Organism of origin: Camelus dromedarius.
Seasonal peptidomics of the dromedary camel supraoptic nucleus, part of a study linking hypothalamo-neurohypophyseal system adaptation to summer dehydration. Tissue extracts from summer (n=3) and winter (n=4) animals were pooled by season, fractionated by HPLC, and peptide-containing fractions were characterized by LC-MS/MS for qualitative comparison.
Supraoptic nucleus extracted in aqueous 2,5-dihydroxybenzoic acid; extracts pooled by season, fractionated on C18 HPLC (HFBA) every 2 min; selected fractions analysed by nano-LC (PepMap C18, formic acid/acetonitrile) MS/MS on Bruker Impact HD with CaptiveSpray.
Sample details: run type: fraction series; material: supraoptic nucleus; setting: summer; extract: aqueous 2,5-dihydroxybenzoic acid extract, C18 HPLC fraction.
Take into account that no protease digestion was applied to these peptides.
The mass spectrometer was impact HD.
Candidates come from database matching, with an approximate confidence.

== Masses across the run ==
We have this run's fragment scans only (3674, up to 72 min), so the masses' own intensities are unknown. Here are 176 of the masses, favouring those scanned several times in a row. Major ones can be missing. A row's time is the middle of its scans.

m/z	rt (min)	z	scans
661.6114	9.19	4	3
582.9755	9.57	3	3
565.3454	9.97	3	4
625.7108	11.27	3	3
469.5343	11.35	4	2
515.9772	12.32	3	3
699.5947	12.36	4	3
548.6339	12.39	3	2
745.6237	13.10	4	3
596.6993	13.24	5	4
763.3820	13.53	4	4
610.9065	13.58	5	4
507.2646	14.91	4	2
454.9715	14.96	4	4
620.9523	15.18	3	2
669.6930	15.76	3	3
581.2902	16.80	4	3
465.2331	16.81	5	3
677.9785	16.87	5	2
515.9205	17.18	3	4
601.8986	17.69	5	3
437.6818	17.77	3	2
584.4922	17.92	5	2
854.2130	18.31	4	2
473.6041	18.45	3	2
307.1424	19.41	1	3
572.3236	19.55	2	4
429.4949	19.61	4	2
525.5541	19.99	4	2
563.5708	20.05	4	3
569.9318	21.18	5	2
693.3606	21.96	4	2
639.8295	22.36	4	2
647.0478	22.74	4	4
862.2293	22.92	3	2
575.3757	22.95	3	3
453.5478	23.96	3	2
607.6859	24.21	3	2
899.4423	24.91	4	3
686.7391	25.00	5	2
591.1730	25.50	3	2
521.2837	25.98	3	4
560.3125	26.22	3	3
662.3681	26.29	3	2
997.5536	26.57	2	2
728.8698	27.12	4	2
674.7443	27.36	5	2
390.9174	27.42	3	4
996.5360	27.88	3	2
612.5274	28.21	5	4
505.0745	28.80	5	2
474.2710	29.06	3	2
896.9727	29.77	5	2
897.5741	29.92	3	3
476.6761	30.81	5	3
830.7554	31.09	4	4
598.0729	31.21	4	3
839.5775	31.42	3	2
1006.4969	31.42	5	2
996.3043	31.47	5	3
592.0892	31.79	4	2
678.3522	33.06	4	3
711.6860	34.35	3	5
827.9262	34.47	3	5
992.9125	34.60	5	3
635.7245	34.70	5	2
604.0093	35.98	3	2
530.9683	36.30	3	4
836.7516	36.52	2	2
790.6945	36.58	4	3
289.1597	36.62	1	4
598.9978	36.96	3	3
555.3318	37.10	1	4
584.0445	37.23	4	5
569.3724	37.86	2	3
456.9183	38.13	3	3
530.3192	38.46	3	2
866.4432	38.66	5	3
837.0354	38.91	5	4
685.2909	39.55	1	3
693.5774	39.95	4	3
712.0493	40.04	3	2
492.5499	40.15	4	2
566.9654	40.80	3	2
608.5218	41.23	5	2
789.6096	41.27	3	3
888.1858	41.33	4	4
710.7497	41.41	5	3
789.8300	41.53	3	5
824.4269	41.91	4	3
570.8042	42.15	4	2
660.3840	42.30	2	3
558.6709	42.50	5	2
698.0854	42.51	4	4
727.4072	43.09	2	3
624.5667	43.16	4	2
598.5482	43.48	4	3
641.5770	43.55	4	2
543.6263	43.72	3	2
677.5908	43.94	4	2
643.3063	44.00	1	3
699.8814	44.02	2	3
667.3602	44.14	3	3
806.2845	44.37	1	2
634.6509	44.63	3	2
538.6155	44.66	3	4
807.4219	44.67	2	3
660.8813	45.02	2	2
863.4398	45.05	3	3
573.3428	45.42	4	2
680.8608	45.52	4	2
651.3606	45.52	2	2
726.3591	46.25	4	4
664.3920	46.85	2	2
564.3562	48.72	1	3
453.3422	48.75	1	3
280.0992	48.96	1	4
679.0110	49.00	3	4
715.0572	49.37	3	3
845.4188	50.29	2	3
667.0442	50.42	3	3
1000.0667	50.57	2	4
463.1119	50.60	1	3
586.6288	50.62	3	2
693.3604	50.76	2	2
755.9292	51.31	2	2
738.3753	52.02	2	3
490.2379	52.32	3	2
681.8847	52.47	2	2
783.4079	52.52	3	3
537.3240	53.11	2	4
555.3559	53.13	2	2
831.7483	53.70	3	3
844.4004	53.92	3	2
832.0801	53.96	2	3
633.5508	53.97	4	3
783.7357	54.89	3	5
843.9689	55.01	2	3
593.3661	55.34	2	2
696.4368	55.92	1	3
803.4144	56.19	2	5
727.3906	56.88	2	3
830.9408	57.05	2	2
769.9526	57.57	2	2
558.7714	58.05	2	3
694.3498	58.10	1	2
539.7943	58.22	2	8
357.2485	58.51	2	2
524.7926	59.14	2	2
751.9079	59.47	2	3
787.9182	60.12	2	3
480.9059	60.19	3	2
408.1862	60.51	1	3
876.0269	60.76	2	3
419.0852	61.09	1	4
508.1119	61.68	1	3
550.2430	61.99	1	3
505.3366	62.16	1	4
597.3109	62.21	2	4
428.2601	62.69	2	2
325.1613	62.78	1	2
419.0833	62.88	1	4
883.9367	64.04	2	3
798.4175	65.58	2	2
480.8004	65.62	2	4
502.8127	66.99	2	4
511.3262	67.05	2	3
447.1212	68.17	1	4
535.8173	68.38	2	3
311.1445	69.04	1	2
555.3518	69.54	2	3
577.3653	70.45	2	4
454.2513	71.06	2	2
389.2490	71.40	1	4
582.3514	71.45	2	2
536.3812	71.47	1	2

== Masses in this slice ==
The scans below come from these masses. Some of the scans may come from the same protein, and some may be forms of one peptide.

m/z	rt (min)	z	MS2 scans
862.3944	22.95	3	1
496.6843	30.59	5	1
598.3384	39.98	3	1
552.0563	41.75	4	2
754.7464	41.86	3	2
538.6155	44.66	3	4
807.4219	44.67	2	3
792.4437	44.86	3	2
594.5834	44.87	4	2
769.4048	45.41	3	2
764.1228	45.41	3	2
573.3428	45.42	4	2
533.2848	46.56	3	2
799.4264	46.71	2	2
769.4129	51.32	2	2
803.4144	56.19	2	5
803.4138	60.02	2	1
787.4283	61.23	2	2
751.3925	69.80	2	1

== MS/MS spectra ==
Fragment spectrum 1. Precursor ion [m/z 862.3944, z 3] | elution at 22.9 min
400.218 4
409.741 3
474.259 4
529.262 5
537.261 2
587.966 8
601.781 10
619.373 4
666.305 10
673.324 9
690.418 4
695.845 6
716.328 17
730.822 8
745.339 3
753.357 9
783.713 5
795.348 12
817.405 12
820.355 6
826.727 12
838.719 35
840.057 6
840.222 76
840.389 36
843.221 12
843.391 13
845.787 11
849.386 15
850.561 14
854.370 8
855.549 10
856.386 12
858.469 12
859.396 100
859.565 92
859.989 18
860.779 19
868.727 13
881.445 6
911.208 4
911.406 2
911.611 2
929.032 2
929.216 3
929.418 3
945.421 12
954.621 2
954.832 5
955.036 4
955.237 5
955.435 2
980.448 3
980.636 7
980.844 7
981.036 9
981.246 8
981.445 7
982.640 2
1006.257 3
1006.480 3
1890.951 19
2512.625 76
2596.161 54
Peaks accounted for: none
Candidate sequences: unknown

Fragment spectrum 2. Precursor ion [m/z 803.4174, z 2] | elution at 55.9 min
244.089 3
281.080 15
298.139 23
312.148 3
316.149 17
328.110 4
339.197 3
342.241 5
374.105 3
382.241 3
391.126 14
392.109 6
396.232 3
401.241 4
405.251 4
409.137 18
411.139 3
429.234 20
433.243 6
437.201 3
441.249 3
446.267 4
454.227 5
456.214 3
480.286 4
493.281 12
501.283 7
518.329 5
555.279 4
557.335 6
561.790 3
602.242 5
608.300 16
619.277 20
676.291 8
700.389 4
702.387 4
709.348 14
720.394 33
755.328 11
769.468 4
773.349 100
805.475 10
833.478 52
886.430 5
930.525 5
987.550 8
Peaks accounted for:
773.349 → y7
833.478 → b7
720.394 → b6
298.139 → b3-H2O
429.234 → b4
619.277 → y5
409.137 → y3
316.149 → b3
608.300 → int PGPLQD
281.080 → y2
709.348 → y7-CH4SO
391.126 → y3-H2O
755.328 → y7-H2O
987.550 → b9
676.291 → y6
557.335 → b5
392.109 → y3-NH3
454.227 → int PLQD
886.430 → y8
602.242 → y5-NH3
930.525 → b8
405.251 → int IKY
555.279 → y5-CH4SO
702.387 → b6-H2O
401.241 → a4
Candidate sequences:
  DTVIKYLPGPLQDM[+15.9949], probability 50%
  DTVLKYLPGPLQDM[+15.9949], probability 50%
Leucine and isoleucine cannot be told apart here.
Source protein: Complexin-1 (Cadr_000002409, A0A5N4EI57)

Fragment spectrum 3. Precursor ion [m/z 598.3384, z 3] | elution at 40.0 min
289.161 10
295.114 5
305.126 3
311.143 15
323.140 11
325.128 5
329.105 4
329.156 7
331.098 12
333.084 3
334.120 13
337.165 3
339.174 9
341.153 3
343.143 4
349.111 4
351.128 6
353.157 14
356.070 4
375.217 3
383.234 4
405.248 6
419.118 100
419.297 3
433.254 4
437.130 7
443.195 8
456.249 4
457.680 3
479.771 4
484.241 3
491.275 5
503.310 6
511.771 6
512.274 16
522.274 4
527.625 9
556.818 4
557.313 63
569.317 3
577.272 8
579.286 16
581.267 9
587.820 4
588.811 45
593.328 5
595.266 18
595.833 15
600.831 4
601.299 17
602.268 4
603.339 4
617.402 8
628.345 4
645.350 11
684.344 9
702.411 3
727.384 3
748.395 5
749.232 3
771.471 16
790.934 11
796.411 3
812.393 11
Peaks accounted for:
588.811 → y10 2+
771.471 → b7
645.350 → y11 2+
812.393 → y6
790.934 → y13 2+
527.625 → y13 3+
684.344 → y5
617.402 → b5
511.771 → y8 2+
405.248 → y3-NH3
748.395 → y6-CH4SO
479.771 → y8-CH4SO 2+
569.317 → y4
Candidate sequences:
  VIKYLPGPLQDM[+15.9949]FKK, probability 50%
  VLKYLPGPLQDM[+15.9949]FKK, probability 50%
Leucine and isoleucine cannot be told apart here.
Source protein: Complexin-1 (Cadr_000002409, A0A5N4EI57)

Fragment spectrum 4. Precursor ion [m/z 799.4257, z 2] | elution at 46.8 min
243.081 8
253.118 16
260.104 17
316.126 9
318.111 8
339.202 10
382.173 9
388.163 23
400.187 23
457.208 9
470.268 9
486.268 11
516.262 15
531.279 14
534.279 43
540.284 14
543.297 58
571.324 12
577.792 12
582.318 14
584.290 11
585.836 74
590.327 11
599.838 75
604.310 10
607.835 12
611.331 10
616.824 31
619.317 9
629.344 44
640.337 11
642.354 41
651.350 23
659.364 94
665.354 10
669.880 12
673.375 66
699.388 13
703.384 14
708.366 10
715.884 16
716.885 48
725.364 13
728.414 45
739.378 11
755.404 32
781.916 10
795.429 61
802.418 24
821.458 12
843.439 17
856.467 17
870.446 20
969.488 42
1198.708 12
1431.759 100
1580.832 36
Peaks accounted for:
599.838 → b10 2+
673.375 → b11 2+
543.297 → b9 2+
716.885 → b12 2+
728.414 → b6
629.344 → b5
534.279 → b9-H2O 2+
969.488 → y8
755.404 → y6
388.163 → b3
400.187 → y3
870.446 → y7
843.439 → b7
260.104 → b2
253.118 → y2
516.262 → b4
669.880 → y11 2+
486.268 → b8 2+
611.331 → b5-H2O
708.366 → b12-NH3 2+
382.173 → y3-H2O
243.081 → b2-NH3
Candidate sequences:
  MQQKLVDKNIFSF, probability 99%
Source protein: Cathepsin D (Cadr_000030493, A0A5N4BY99)

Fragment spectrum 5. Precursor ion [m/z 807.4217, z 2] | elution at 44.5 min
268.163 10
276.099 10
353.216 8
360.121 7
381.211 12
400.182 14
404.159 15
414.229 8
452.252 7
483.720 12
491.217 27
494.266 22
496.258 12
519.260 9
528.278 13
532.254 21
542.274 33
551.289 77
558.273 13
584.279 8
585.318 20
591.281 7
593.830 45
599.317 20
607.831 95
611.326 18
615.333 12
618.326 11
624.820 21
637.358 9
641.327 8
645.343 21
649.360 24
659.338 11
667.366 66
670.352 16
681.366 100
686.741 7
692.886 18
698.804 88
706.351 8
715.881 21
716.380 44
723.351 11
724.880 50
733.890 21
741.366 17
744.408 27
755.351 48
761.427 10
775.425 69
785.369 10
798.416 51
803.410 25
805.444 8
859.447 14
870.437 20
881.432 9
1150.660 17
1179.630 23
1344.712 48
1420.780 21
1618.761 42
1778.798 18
Relative to scan 4, this peptide measures about 15.99 Da heavier. Shared peaks include that scan's y3 and y7. Shifted by that mass: that scan's b2 to 276.099, b3 to 404.159, b4 to 532.254, b5 to 645.343, b6 to 744.408.
Peaks accounted for:
681.366 → b11 2+
607.831 → b10 2+
551.289 → b9 2+
775.425 → prec-CH4SO 2+
798.416 → prec-H2O 2+
724.880 → b12 2+
1344.712 → b11-NH3
716.380 → b12-NH3 2+
542.274 → b9-H2O 2+
744.408 → b6
494.266 → b8 2+
733.890 → y12 2+
645.343 → b5
715.881 → b12-H2O 2+
532.254 → b4
870.437 → y7
599.317 → b10-NH3 2+
1150.660 → b10-CH4SO
404.159 → b3
859.447 → b7
400.182 → y3
276.099 → b2
Candidate sequences:
  M[+15.9949]QQKLVDKNIFSF, probability 99%
Source protein: Cathepsin D (Cadr_000030493, A0A5N4BY99)

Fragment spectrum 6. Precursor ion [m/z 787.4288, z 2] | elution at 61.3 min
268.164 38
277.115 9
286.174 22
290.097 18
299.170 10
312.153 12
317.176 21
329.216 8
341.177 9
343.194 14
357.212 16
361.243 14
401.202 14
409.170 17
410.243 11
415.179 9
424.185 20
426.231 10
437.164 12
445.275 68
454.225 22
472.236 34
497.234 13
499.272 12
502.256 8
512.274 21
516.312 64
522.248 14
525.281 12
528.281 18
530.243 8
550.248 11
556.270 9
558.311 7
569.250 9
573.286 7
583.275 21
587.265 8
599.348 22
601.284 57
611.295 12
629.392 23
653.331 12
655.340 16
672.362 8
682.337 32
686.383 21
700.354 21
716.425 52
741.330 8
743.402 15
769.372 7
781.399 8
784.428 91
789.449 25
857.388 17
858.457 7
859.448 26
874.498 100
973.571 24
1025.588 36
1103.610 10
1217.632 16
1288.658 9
Peaks accounted for:
874.498 → y9
445.275 → y4
516.312 → y5
601.284 → b6
716.425 → y7
268.164 → b3-H2O
472.236 → b5
682.337 → b7-H2O
973.571 → y10
629.392 → y6
286.174 → b3
454.225 → b5-H2O
583.275 → b6-H2O
700.354 → b7
317.176 → y3
357.212 → b4
1217.632 → y12
743.402 → y15-NH3 2+
343.194 → int ASLA
401.202 → int TLAD
299.170 → y3-H2O
1288.658 → y13
415.179 → int ADEV
329.216 → a4
573.286 → a6
769.372 → b8-H2O
Candidate sequences:
  ATLADEVSASLAKQGL, probability 99%
Source protein: Microtubule-associated protein (Cadr_000019613, A0A5N4D0Z7)

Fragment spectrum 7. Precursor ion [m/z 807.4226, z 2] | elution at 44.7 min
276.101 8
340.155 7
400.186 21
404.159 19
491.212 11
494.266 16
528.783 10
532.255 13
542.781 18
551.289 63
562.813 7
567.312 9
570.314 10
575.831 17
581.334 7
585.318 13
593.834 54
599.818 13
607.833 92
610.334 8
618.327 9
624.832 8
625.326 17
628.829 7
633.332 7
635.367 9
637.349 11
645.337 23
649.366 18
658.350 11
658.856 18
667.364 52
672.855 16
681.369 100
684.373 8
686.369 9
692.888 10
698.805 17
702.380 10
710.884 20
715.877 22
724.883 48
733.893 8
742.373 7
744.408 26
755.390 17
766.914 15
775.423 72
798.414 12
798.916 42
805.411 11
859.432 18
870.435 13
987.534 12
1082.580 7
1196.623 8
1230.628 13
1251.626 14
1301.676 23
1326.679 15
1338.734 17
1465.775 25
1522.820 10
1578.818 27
The same precursor as scan 5 and at about the same time. Shared peaks include that scan's b8 2+, b9 2+, b10 2+, b11 2+, b12 2+, y3, y7 and y12 2+.
Peaks accounted for:
681.369 → b11 2+
607.833 → b10 2+
775.423 → prec-CH4SO 2+
551.289 → b9 2+
724.883 → b12 2+
798.916 → prec-NH3 2+
744.408 → b6
645.337 → b5
715.877 → b12-H2O 2+
400.186 → y3
404.159 → b3
542.781 → b9-NH3 2+
859.432 → b7
1338.734 → y11
494.266 → b8 2+
672.855 → b11-NH3 2+
532.255 → b4
870.435 → y7
798.414 → prec-H2O 2+
987.534 → b8
733.893 → y12 2+
276.101 → b2
1082.580 → y9
Candidate sequences:
  M[+15.9949]QQKLVDKNIFSF, probability 99%
Source protein: Cathepsin D (Cadr_000030493, A0A5N4BY99)

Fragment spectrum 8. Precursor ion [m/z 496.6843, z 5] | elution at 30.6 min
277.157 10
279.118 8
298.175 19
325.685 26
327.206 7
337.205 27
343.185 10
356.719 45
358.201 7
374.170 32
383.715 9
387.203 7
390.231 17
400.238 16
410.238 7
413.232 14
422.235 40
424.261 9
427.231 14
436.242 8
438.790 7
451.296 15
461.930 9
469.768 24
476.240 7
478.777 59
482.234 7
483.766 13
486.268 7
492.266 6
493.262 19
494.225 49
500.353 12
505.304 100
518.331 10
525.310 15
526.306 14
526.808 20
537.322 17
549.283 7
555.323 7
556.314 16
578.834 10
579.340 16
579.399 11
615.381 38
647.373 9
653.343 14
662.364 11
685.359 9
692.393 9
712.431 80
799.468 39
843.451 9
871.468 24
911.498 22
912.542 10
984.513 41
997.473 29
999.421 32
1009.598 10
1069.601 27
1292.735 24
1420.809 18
Peaks accounted for:
505.304 → y9 2+
712.431 → y6
356.719 → y6 2+
799.468 → y7
615.381 → y5
374.170 → int PEF
337.205 → y9 3+
298.175 → int LSP
390.231 → y3
400.238 → y7 2+
579.399 → int PPKKK
662.364 → b12 2+
578.834 → y10 2+
1009.598 → y9
518.331 → y4
912.542 → y8
685.359 → int PRSKES
410.238 → int SPPK
Candidate sequences:
  ILSPRSKESVPEFPLSPPKKKD, probability 90%
Source protein: Stathmin (Stathmin, A0A5N4DD87)

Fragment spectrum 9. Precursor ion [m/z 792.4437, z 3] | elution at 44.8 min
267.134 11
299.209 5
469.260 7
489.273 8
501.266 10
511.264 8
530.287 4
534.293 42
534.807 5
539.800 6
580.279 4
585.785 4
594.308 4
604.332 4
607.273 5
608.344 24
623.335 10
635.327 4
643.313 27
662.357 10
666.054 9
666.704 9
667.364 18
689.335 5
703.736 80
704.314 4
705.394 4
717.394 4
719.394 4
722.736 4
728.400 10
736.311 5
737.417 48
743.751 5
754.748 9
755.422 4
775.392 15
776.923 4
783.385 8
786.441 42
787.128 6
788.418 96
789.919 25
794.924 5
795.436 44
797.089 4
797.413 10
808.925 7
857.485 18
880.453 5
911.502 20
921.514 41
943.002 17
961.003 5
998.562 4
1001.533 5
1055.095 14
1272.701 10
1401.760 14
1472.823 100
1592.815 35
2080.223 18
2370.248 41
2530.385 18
Peaks accounted for:
534.293 → y5
786.441 → prec-H2O 3+
921.514 → b17 2+
608.344 → b11 2+
857.485 → b16 2+
1401.760 → b13
1055.095 → b20 2+
267.134 → y2
1272.701 → b12
662.357 → y6
754.748 → y21 3+
961.003 → y17 2+
534.807 → b10 2+
998.562 → b19 2+
Candidate sequences:
  LGGVKVERQTFGEAIKQPGITF, probability 90%
Source protein: Cathepsin D (Cadr_000030493, A0A5N4BY99)

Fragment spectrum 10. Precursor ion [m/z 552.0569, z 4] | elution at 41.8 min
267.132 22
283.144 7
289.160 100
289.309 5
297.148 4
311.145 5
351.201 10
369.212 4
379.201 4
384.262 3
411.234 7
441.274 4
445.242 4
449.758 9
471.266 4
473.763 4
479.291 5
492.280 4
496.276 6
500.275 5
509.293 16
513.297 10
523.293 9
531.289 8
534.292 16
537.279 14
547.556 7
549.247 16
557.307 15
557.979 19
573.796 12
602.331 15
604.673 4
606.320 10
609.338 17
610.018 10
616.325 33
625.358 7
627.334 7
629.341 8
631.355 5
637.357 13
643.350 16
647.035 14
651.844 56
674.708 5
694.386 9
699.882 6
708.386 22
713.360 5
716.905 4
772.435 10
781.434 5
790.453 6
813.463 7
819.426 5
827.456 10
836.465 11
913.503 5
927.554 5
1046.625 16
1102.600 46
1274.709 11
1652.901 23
Relative to scan 9, this peptide measures about 170.11 Da lighter. Shared peaks include that scan's y2 and y5. Shifted by that mass, divided by the ion's charge: that scan's b10 2+ to 449.758 (b8 2+ here), b11 2+ to 523.293 (b9 2+ here), b12 to 1102.600 (b10 here), b16 2+ to 772.435 (b14 2+ here), b17 2+ to 836.465 (b15 2+ here).
Peaks accounted for:
651.844 → b12 2+
1102.600 → b10
616.325 → b11 2+
267.132 → y2
708.386 → b13 2+
557.979 → b15 3+
609.338 → b17 3+
534.292 → y5
647.035 → b18 3+
836.465 → b15 2+
827.456 → b15-H2O 2+
513.297 → b5
772.435 → b14 2+
523.293 → b9 2+
449.758 → b8 2+
411.234 → int KQPG
547.556 → prec-H2O 4+
790.453 → y7
699.882 → b13-NH3 2+
496.276 → b5-NH3
913.503 → b17 2+
369.212 → int PGIT
384.262 → b4
Candidate sequences:
  GVKVERQTFGEAIKQPGITF, probability 99%
Source protein: Cathepsin D (Cadr_000030493, A0A5N4BY99)

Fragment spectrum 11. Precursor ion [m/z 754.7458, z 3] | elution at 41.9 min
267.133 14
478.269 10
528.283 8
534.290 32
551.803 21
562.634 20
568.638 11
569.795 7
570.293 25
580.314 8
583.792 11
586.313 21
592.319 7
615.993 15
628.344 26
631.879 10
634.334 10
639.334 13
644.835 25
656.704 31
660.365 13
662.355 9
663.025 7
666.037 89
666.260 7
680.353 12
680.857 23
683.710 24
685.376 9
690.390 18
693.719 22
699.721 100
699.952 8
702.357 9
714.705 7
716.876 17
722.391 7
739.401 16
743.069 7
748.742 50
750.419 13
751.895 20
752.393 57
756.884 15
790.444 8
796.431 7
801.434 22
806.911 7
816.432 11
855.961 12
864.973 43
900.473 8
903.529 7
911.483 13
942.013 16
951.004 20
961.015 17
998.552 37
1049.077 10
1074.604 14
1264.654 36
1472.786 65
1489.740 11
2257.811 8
Against scan 10, this peptide measures about 57.02 Da heavier. Recurring here: scan 10's y2, y5 and y7. Shifted by that mass, divided by the ion's charge: that scan's b8 2+ to 478.269 (b9 2+ here), b9 2+ to 551.803 (b10 2+ here), b11 2+ to 644.835 (b12 2+ here), b12 2+ to 680.353 (b13 2+ here), b15 2+ to 864.973 (b16 2+ here).
Peaks accounted for:
1472.786 → b14
748.742 → prec-H2O 3+
864.973 → b16 2+
998.552 → b19 2+
534.290 → y5
644.835 → b12 2+
683.710 → y18 3+
551.803 → b10 2+
961.015 → y17 2+
942.013 → b18 2+
1074.604 → y19 2+
267.133 → y2
911.483 → y16 2+
680.353 → b13 2+
855.961 → b16-H2O 2+
1049.077 → b20 2+
478.269 → b9 2+
662.355 → y6
580.314 → b11 2+
790.444 → y7
903.529 → y8
Candidate sequences:
  GGVKVERQTFGEAIKQPGITF, probability 99%
Source protein: Cathepsin D (Cadr_000030493, A0A5N4BY99)

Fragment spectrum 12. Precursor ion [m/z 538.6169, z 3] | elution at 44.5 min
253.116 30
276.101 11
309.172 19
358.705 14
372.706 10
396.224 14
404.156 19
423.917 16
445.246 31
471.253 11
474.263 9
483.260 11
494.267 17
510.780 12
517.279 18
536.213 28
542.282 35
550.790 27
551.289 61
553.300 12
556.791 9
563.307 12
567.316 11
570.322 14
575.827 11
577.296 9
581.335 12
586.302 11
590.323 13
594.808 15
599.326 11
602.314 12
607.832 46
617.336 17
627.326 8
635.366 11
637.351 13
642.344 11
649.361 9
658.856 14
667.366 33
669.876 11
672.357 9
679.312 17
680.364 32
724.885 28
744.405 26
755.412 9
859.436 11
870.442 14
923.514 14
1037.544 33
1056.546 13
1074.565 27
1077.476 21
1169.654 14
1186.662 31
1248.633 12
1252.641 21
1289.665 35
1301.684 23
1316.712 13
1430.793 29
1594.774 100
Same neutral mass as scan 5, in a different charge state and at about the same time. Recurring here: scan 5's b3, b6, b7, b8 2+, b9 2+, b10 2+, b12 2+ and y7.
Peaks accounted for:
551.289 → b9 2+
607.832 → b10 2+
542.282 → b9-H2O 2+
253.116 → y2
724.885 → b12 2+
744.405 → b6
404.156 → b3
494.267 → b8 2+
870.442 → y7
599.326 → b10-NH3 2+
276.101 → b2
669.876 → y11 2+
859.436 → b7
471.253 → int DKNI
372.706 → b6 2+
672.357 → b11-H2O 2+
755.412 → y6
627.326 → y5
Candidate sequences:
  M[+15.9949]QQKLVDKNIFSF, probability 99%
Source protein: Cathepsin D (Cadr_000030493, A0A5N4BY99)

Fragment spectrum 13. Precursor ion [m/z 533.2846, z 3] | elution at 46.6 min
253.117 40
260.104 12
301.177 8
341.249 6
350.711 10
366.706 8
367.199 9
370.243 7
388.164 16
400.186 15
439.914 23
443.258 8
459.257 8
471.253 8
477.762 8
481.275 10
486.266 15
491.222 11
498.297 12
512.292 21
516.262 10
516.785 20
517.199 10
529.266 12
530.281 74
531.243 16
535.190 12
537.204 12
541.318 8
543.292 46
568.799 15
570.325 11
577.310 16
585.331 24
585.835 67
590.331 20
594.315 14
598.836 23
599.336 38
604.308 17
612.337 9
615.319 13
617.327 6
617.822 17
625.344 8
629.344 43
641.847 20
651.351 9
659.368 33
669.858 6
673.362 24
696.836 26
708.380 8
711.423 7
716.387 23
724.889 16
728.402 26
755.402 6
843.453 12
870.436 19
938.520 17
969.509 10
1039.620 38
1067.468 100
The same neutral mass as scan 4, in a different charge state and at about the same time. The peaks in common include scan 4's b8 2+, b9 2+, b11 2+, y2, y3, y6, y7 and y8.
Peaks accounted for:
543.292 → b9 2+
629.344 → b5
253.117 → y2
728.402 → b6
673.362 → b11 2+
870.436 → y7
388.164 → b3
724.889 → y12-H2O 2+
400.186 → y3
486.266 → b8 2+
260.104 → b2
843.453 → b7
969.509 → y8
516.262 → b4
471.253 → int DKNI
708.380 → b12-NH3 2+
477.762 → b8-NH3 2+
370.243 → int QKL
755.402 → y6
Candidate sequences:
  MQQKLVDKNIFSF, probability 99%
Source protein: Cathepsin D (Cadr_000030493, A0A5N4BY99)

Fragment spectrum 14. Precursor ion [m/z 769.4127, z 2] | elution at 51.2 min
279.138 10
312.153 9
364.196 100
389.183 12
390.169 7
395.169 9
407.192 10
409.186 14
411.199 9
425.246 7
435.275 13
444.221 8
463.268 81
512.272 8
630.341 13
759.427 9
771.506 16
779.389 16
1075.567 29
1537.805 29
Peaks accounted for:
364.196 → b3
463.268 → b4
1075.567 → y10
779.389 → y7
435.275 → a4
630.341 → b12 2+
389.183 → y3-H2O
407.192 → y3
279.138 → y2
390.169 → y3-NH3
Candidate sequences:
  [+42.0106]-ALHVPKAPGFAQM[+15.9949]L, probability 90%
Source protein: T-complex protein 1 subunit theta (Cadr_000001039, A0A5N4EKM1)

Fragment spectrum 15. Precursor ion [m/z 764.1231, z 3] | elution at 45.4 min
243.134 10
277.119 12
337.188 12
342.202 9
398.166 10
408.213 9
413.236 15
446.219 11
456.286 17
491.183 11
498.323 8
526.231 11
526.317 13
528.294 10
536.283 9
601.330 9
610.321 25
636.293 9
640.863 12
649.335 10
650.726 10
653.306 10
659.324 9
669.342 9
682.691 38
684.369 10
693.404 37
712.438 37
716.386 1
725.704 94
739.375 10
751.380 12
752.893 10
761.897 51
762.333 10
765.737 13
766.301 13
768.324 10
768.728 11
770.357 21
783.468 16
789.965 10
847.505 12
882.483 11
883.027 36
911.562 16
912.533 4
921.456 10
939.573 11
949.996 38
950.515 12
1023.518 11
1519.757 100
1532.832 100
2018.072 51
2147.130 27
Peaks accounted for:
712.438 → y6
693.404 → y20 3+
883.027 → y17 2+
456.286 → y8 2+
783.468 → y7
911.562 → y8
413.236 → b4
526.317 → b5
847.505 → y16 2+
640.863 → b13 2+
939.573 → y18 2+
789.965 → b16 2+
342.202 → b3
Candidate sequences:
  IVEALAGKEVAAQVKAPLVLRD, probability 90%
Source protein: Parkinson disease protein 7 homolog (Cadr_000013169, A0A5N4DDL3)

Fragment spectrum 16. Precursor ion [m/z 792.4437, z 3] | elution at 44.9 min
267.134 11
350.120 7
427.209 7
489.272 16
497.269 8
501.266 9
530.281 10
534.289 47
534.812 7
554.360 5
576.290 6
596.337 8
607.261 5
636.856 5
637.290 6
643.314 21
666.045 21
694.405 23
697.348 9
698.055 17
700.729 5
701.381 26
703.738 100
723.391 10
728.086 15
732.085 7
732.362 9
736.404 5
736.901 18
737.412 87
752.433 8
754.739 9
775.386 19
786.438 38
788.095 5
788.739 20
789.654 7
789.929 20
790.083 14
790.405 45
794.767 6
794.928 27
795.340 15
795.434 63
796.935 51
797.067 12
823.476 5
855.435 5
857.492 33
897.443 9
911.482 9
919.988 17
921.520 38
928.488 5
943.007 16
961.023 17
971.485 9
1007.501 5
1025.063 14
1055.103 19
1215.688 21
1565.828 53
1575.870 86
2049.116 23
Same precursor as scan 9 and at about the same time. Recurring here: scan 9's b10 2+, b16 2+, b17 2+, b20 2+, y2, y5 and y17 2+.
Peaks accounted for:
534.289 → y5
921.520 → b17 2+
786.438 → prec-H2O 3+
857.492 → b16 2+
701.381 → b13 2+
2049.116 → y18
1215.688 → b11
1055.103 → b20 2+
736.901 → b14 2+
961.023 → y17 2+
1025.063 → y18 2+
267.134 → y2
911.482 → y16 2+
534.812 → b10 2+
636.856 → b12 2+
554.360 → b6
Candidate sequences:
  LGGVKVERQTFGEAIKQPGITF, probability 99%
Source protein: Cathepsin D (Cadr_000030493, A0A5N4BY99)

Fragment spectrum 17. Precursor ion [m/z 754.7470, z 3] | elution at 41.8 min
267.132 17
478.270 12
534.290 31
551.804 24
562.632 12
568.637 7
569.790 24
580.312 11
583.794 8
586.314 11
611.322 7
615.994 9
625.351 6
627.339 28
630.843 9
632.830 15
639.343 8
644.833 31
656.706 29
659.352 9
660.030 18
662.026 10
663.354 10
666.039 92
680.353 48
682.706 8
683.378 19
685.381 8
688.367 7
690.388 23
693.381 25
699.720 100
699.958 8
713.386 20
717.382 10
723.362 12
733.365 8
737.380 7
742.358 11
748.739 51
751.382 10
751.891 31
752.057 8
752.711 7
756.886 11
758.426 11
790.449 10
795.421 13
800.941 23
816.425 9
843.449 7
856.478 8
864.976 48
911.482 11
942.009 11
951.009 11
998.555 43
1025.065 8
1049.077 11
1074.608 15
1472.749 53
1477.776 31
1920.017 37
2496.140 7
Same precursor as scan 11 and at about the same time. Recurring here: scan 11's b18 2+, b19 2+, b20 2+, y2, y5, y7, y16 2+ and y19 2+.
Peaks accounted for:
748.739 → prec-H2O 3+
864.976 → b16 2+
680.353 → b13 2+
998.555 → b19 2+
534.290 → y5
644.833 → b12 2+
551.804 → b10 2+
800.941 → b15 2+
267.132 → y2
1074.608 → y19 2+
478.270 → b9 2+
911.482 → y16 2+
580.312 → b11 2+
942.009 → b18 2+
1049.077 → b20 2+
790.449 → y7
1025.065 → y18 2+
Candidate sequences:
  GGVKVERQTFGEAIKQPGITF, probability 99%
Source protein: Cathepsin D (Cadr_000030493, A0A5N4BY99)

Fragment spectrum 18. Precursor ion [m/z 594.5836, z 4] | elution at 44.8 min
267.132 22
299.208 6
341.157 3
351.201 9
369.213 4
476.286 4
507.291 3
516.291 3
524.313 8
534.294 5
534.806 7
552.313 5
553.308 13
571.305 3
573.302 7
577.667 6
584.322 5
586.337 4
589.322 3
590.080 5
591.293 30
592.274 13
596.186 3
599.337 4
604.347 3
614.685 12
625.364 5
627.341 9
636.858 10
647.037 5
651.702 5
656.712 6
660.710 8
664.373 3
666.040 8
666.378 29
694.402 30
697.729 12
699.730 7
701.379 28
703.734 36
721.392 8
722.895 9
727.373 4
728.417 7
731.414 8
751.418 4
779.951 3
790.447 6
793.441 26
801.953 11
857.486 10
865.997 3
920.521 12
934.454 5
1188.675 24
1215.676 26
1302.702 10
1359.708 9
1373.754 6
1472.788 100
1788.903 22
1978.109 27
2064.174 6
The same neutral mass as scan 9, at another charge and at about the same time. The peaks in common include that scan's b10 2+, b16 2+, y2 and y5.
Peaks accounted for:
1472.788 → b14
703.734 → b20 3+
666.378 → b7-NH3
701.379 → b13 2+
1978.109 → b19-H2O
1215.676 → b11
793.441 → b15 2+
267.132 → y2
614.685 → b17 3+
857.486 → b16 2+
636.858 → b12 2+
666.040 → b19 3+
534.806 → b10 2+
790.447 → y7
590.080 → prec-H2O 4+
552.313 → y10 2+
647.037 → b18 3+
534.294 → y5
369.213 → int PGIT
599.337 → b11-H2O 2+
Candidate sequences:
  LGGVKVERQTFGEAIKQPGITF, probability 99%
Source protein: Cathepsin D (Cadr_000030493, A0A5N4BY99)

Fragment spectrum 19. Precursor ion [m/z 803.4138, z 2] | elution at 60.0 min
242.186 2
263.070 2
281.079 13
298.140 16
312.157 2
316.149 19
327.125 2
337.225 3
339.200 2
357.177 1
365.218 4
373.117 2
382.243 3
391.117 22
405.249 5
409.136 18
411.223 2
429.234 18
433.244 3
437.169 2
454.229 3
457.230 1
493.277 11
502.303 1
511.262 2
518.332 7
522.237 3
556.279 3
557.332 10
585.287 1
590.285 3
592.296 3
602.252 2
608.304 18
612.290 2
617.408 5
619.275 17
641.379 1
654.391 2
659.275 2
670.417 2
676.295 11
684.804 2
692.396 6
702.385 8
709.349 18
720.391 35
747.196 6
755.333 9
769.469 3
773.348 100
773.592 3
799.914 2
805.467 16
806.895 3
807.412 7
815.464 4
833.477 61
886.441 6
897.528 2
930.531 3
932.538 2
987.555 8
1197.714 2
Peaks accounted for:
773.348 → y7
833.477 → b7
720.391 → b6
316.149 → b3
429.234 → b4
409.136 → y3
709.349 → y7-CH4SO
608.304 → int PGPLQD
619.275 → y5
298.140 → b3-H2O
281.079 → y2
676.295 → y6
493.277 → int PGPLQ
557.332 → b5
755.333 → y7-H2O
987.555 → b9
702.385 → b6-H2O
518.332 → int IKYL
692.396 → a6
886.441 → y8
405.249 → int IKY
815.464 → b7-H2O
365.218 → int LPGP
454.229 → int PLQD
930.531 → b8
602.252 → y5-NH3
659.275 → y6-NH3
339.200 → int PLQ
411.223 → b4-H2O
242.186 → int IK
263.070 → y2-H2O
357.177 → int LQD
502.303 → int KYLP
Candidate sequences:
  DTVIKYLPGPLQDM[+15.9949], probability 50%
  DTVLKYLPGPLQDM[+15.9949], probability 50%
Leucine and isoleucine cannot be told apart here.
Source protein: Complexin-1 (Cadr_000002409, A0A5N4EI57)

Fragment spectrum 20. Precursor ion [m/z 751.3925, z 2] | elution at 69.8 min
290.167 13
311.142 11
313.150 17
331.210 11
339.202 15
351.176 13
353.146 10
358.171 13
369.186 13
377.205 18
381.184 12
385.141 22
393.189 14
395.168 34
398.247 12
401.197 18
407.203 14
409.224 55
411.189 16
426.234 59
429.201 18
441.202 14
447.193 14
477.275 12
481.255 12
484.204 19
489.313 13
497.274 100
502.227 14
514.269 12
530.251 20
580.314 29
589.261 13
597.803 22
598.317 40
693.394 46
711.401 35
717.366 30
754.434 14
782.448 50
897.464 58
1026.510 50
Peaks accounted for:
497.274 → b5
426.234 → b4
897.464 → b9
782.448 → b8
1026.510 → b10
693.394 → b7-H2O
598.317 → b6
711.401 → b7
580.314 → b6-H2O
377.205 → y4
313.150 → b3
339.202 → int PQL
290.167 → y3
Candidate sequences:
  SPQLATLADEVSASL, probability 99%
Source protein: Microtubule-associated protein (Cadr_000019613, A0A5N4D0Z7)

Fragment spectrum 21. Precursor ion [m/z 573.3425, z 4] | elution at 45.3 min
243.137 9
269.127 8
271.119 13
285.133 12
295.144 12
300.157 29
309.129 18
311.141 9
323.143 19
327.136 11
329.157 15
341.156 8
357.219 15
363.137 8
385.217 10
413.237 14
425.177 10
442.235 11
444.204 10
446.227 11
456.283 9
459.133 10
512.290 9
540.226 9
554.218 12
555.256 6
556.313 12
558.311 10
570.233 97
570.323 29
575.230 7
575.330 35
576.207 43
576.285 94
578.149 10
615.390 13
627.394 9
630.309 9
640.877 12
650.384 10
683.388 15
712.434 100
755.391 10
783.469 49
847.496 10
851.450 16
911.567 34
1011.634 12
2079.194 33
The same neutral mass as scan 15, at another charge and at about the same time. Recurring here: that scan's b4, y6, y7, y8, y8 2+ and y16 2+.
Peaks accounted for:
712.434 → y6
783.469 → y7
911.567 → y8
413.237 → b4
615.390 → y5
640.877 → y12 2+
650.384 → y19 3+
847.496 → y16 2+
385.217 → y3-H2O
243.137 → y4-NH3 2+
456.283 → y8 2+
Candidate sequences:
  IVEALAGKEVAAQVKAPLVLRD, probability 90%
Source protein: Parkinson disease protein 7 homolog (Cadr_000013169, A0A5N4DDL3)

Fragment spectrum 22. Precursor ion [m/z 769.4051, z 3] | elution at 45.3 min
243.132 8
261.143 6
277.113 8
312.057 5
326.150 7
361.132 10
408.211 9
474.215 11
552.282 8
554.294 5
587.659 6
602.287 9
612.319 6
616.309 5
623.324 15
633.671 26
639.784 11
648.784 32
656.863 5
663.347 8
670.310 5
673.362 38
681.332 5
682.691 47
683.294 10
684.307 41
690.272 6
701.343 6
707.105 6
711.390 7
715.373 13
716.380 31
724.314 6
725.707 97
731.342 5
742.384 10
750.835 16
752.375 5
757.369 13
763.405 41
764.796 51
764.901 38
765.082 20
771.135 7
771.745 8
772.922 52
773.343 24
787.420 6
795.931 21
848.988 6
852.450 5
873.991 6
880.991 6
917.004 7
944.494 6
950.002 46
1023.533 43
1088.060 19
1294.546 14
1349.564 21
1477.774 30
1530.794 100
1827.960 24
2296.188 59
Peaks accounted for:
950.002 → b18 2+
1023.533 → b19 2+
684.307 → b7-NH3
763.405 → prec-H2O 3+
1477.774 → y13
1827.960 → b17
1088.060 → b20 2+
474.215 → b5
361.132 → b4
408.211 → y3
602.287 → b6
243.132 → y2-H2O
917.004 → y16 2+
261.143 → y2
701.343 → b7
Candidate sequences:
  ASSDIQVKELEKRASGQAFEL, probability 90%
Source protein: Stathmin (Stathmin, A0A5N4DD87)

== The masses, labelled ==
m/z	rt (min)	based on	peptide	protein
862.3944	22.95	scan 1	unassigned	-
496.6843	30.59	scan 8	ILSPRSKESVPEFPLSPPKKKD	Stathmin
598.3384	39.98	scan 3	VIKYLPGPLQDM[+15.9949]FKK (I or L uncertain)	Complexin-1 (A0A5N4EI57)
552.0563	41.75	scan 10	GVKVERQTFGEAIKQPGITF	Cathepsin D (A0A5N4BY99)
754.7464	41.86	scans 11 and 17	GGVKVERQTFGEAIKQPGITF	Cathepsin D (A0A5N4BY99)
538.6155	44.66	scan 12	M[+15.9949]QQKLVDKNIFSF	Cathepsin D (A0A5N4BY99)
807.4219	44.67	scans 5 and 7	M[+15.9949]QQKLVDKNIFSF	Cathepsin D (A0A5N4BY99)
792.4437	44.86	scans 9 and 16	LGGVKVERQTFGEAIKQPGITF	Cathepsin D (A0A5N4BY99)
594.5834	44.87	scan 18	LGGVKVERQTFGEAIKQPGITF	Cathepsin D (A0A5N4BY99)
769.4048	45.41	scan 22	ASSDIQVKELEKRASGQAFEL	Stathmin
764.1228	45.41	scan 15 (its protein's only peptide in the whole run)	IVEALAGKEVAAQVKAPLVLRD	Parkinson disease protein 7 homolog (A0A5N4DDL3) (rests on one peptide)
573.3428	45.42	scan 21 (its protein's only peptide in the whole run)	IVEALAGKEVAAQVKAPLVLRD	Parkinson disease protein 7 homolog (A0A5N4DDL3) (rests on one peptide)
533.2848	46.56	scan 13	MQQKLVDKNIFSF	Cathepsin D (A0A5N4BY99)
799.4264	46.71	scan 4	MQQKLVDKNIFSF	Cathepsin D (A0A5N4BY99)
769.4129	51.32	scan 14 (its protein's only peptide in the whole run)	[+42.0106]-ALHVPKAPGFAQM[+15.9949]L	T-complex protein 1 subunit theta (A0A5N4EKM1) (rests on one peptide)
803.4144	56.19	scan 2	DTVIKYLPGPLQDM[+15.9949] (I or L uncertain)	Complexin-1 (A0A5N4EI57)
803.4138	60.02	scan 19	DTVIKYLPGPLQDM[+15.9949] (I or L uncertain)	Complexin-1 (A0A5N4EI57)
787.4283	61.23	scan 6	ATLADEVSASLAKQGL	Microtubule-associated protein (A0A5N4D0Z7)
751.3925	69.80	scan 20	SPQLATLADEVSASL	Microtubule-associated protein (A0A5N4D0Z7)

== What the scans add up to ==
- Scans 2, 3 and 19: 2 peptides of Complexin-1 (Cadr_000002409, A0A5N4EI57). These scans cover residues 120-136 of its 136 residues.
- Scans 4, 5, 7, 9, 10, 11, 12, 13, 16, 17 and 18: 4 peptides of Cathepsin D (Cadr_000030493, A0A5N4BY99). These scans cover residues 167-188 and 217-229 of its 410 residues.
- Scans 6 and 20: 2 peptides of Microtubule-associated protein (Cadr_000019613, A0A5N4D0Z7). These scans cover residues 858-877 of its 877 residues.
- Scans 8 and 22: 2 peptides of Stathmin (Stathmin, A0A5N4DD87). These scans cover residues 2-44 of its 149 residues.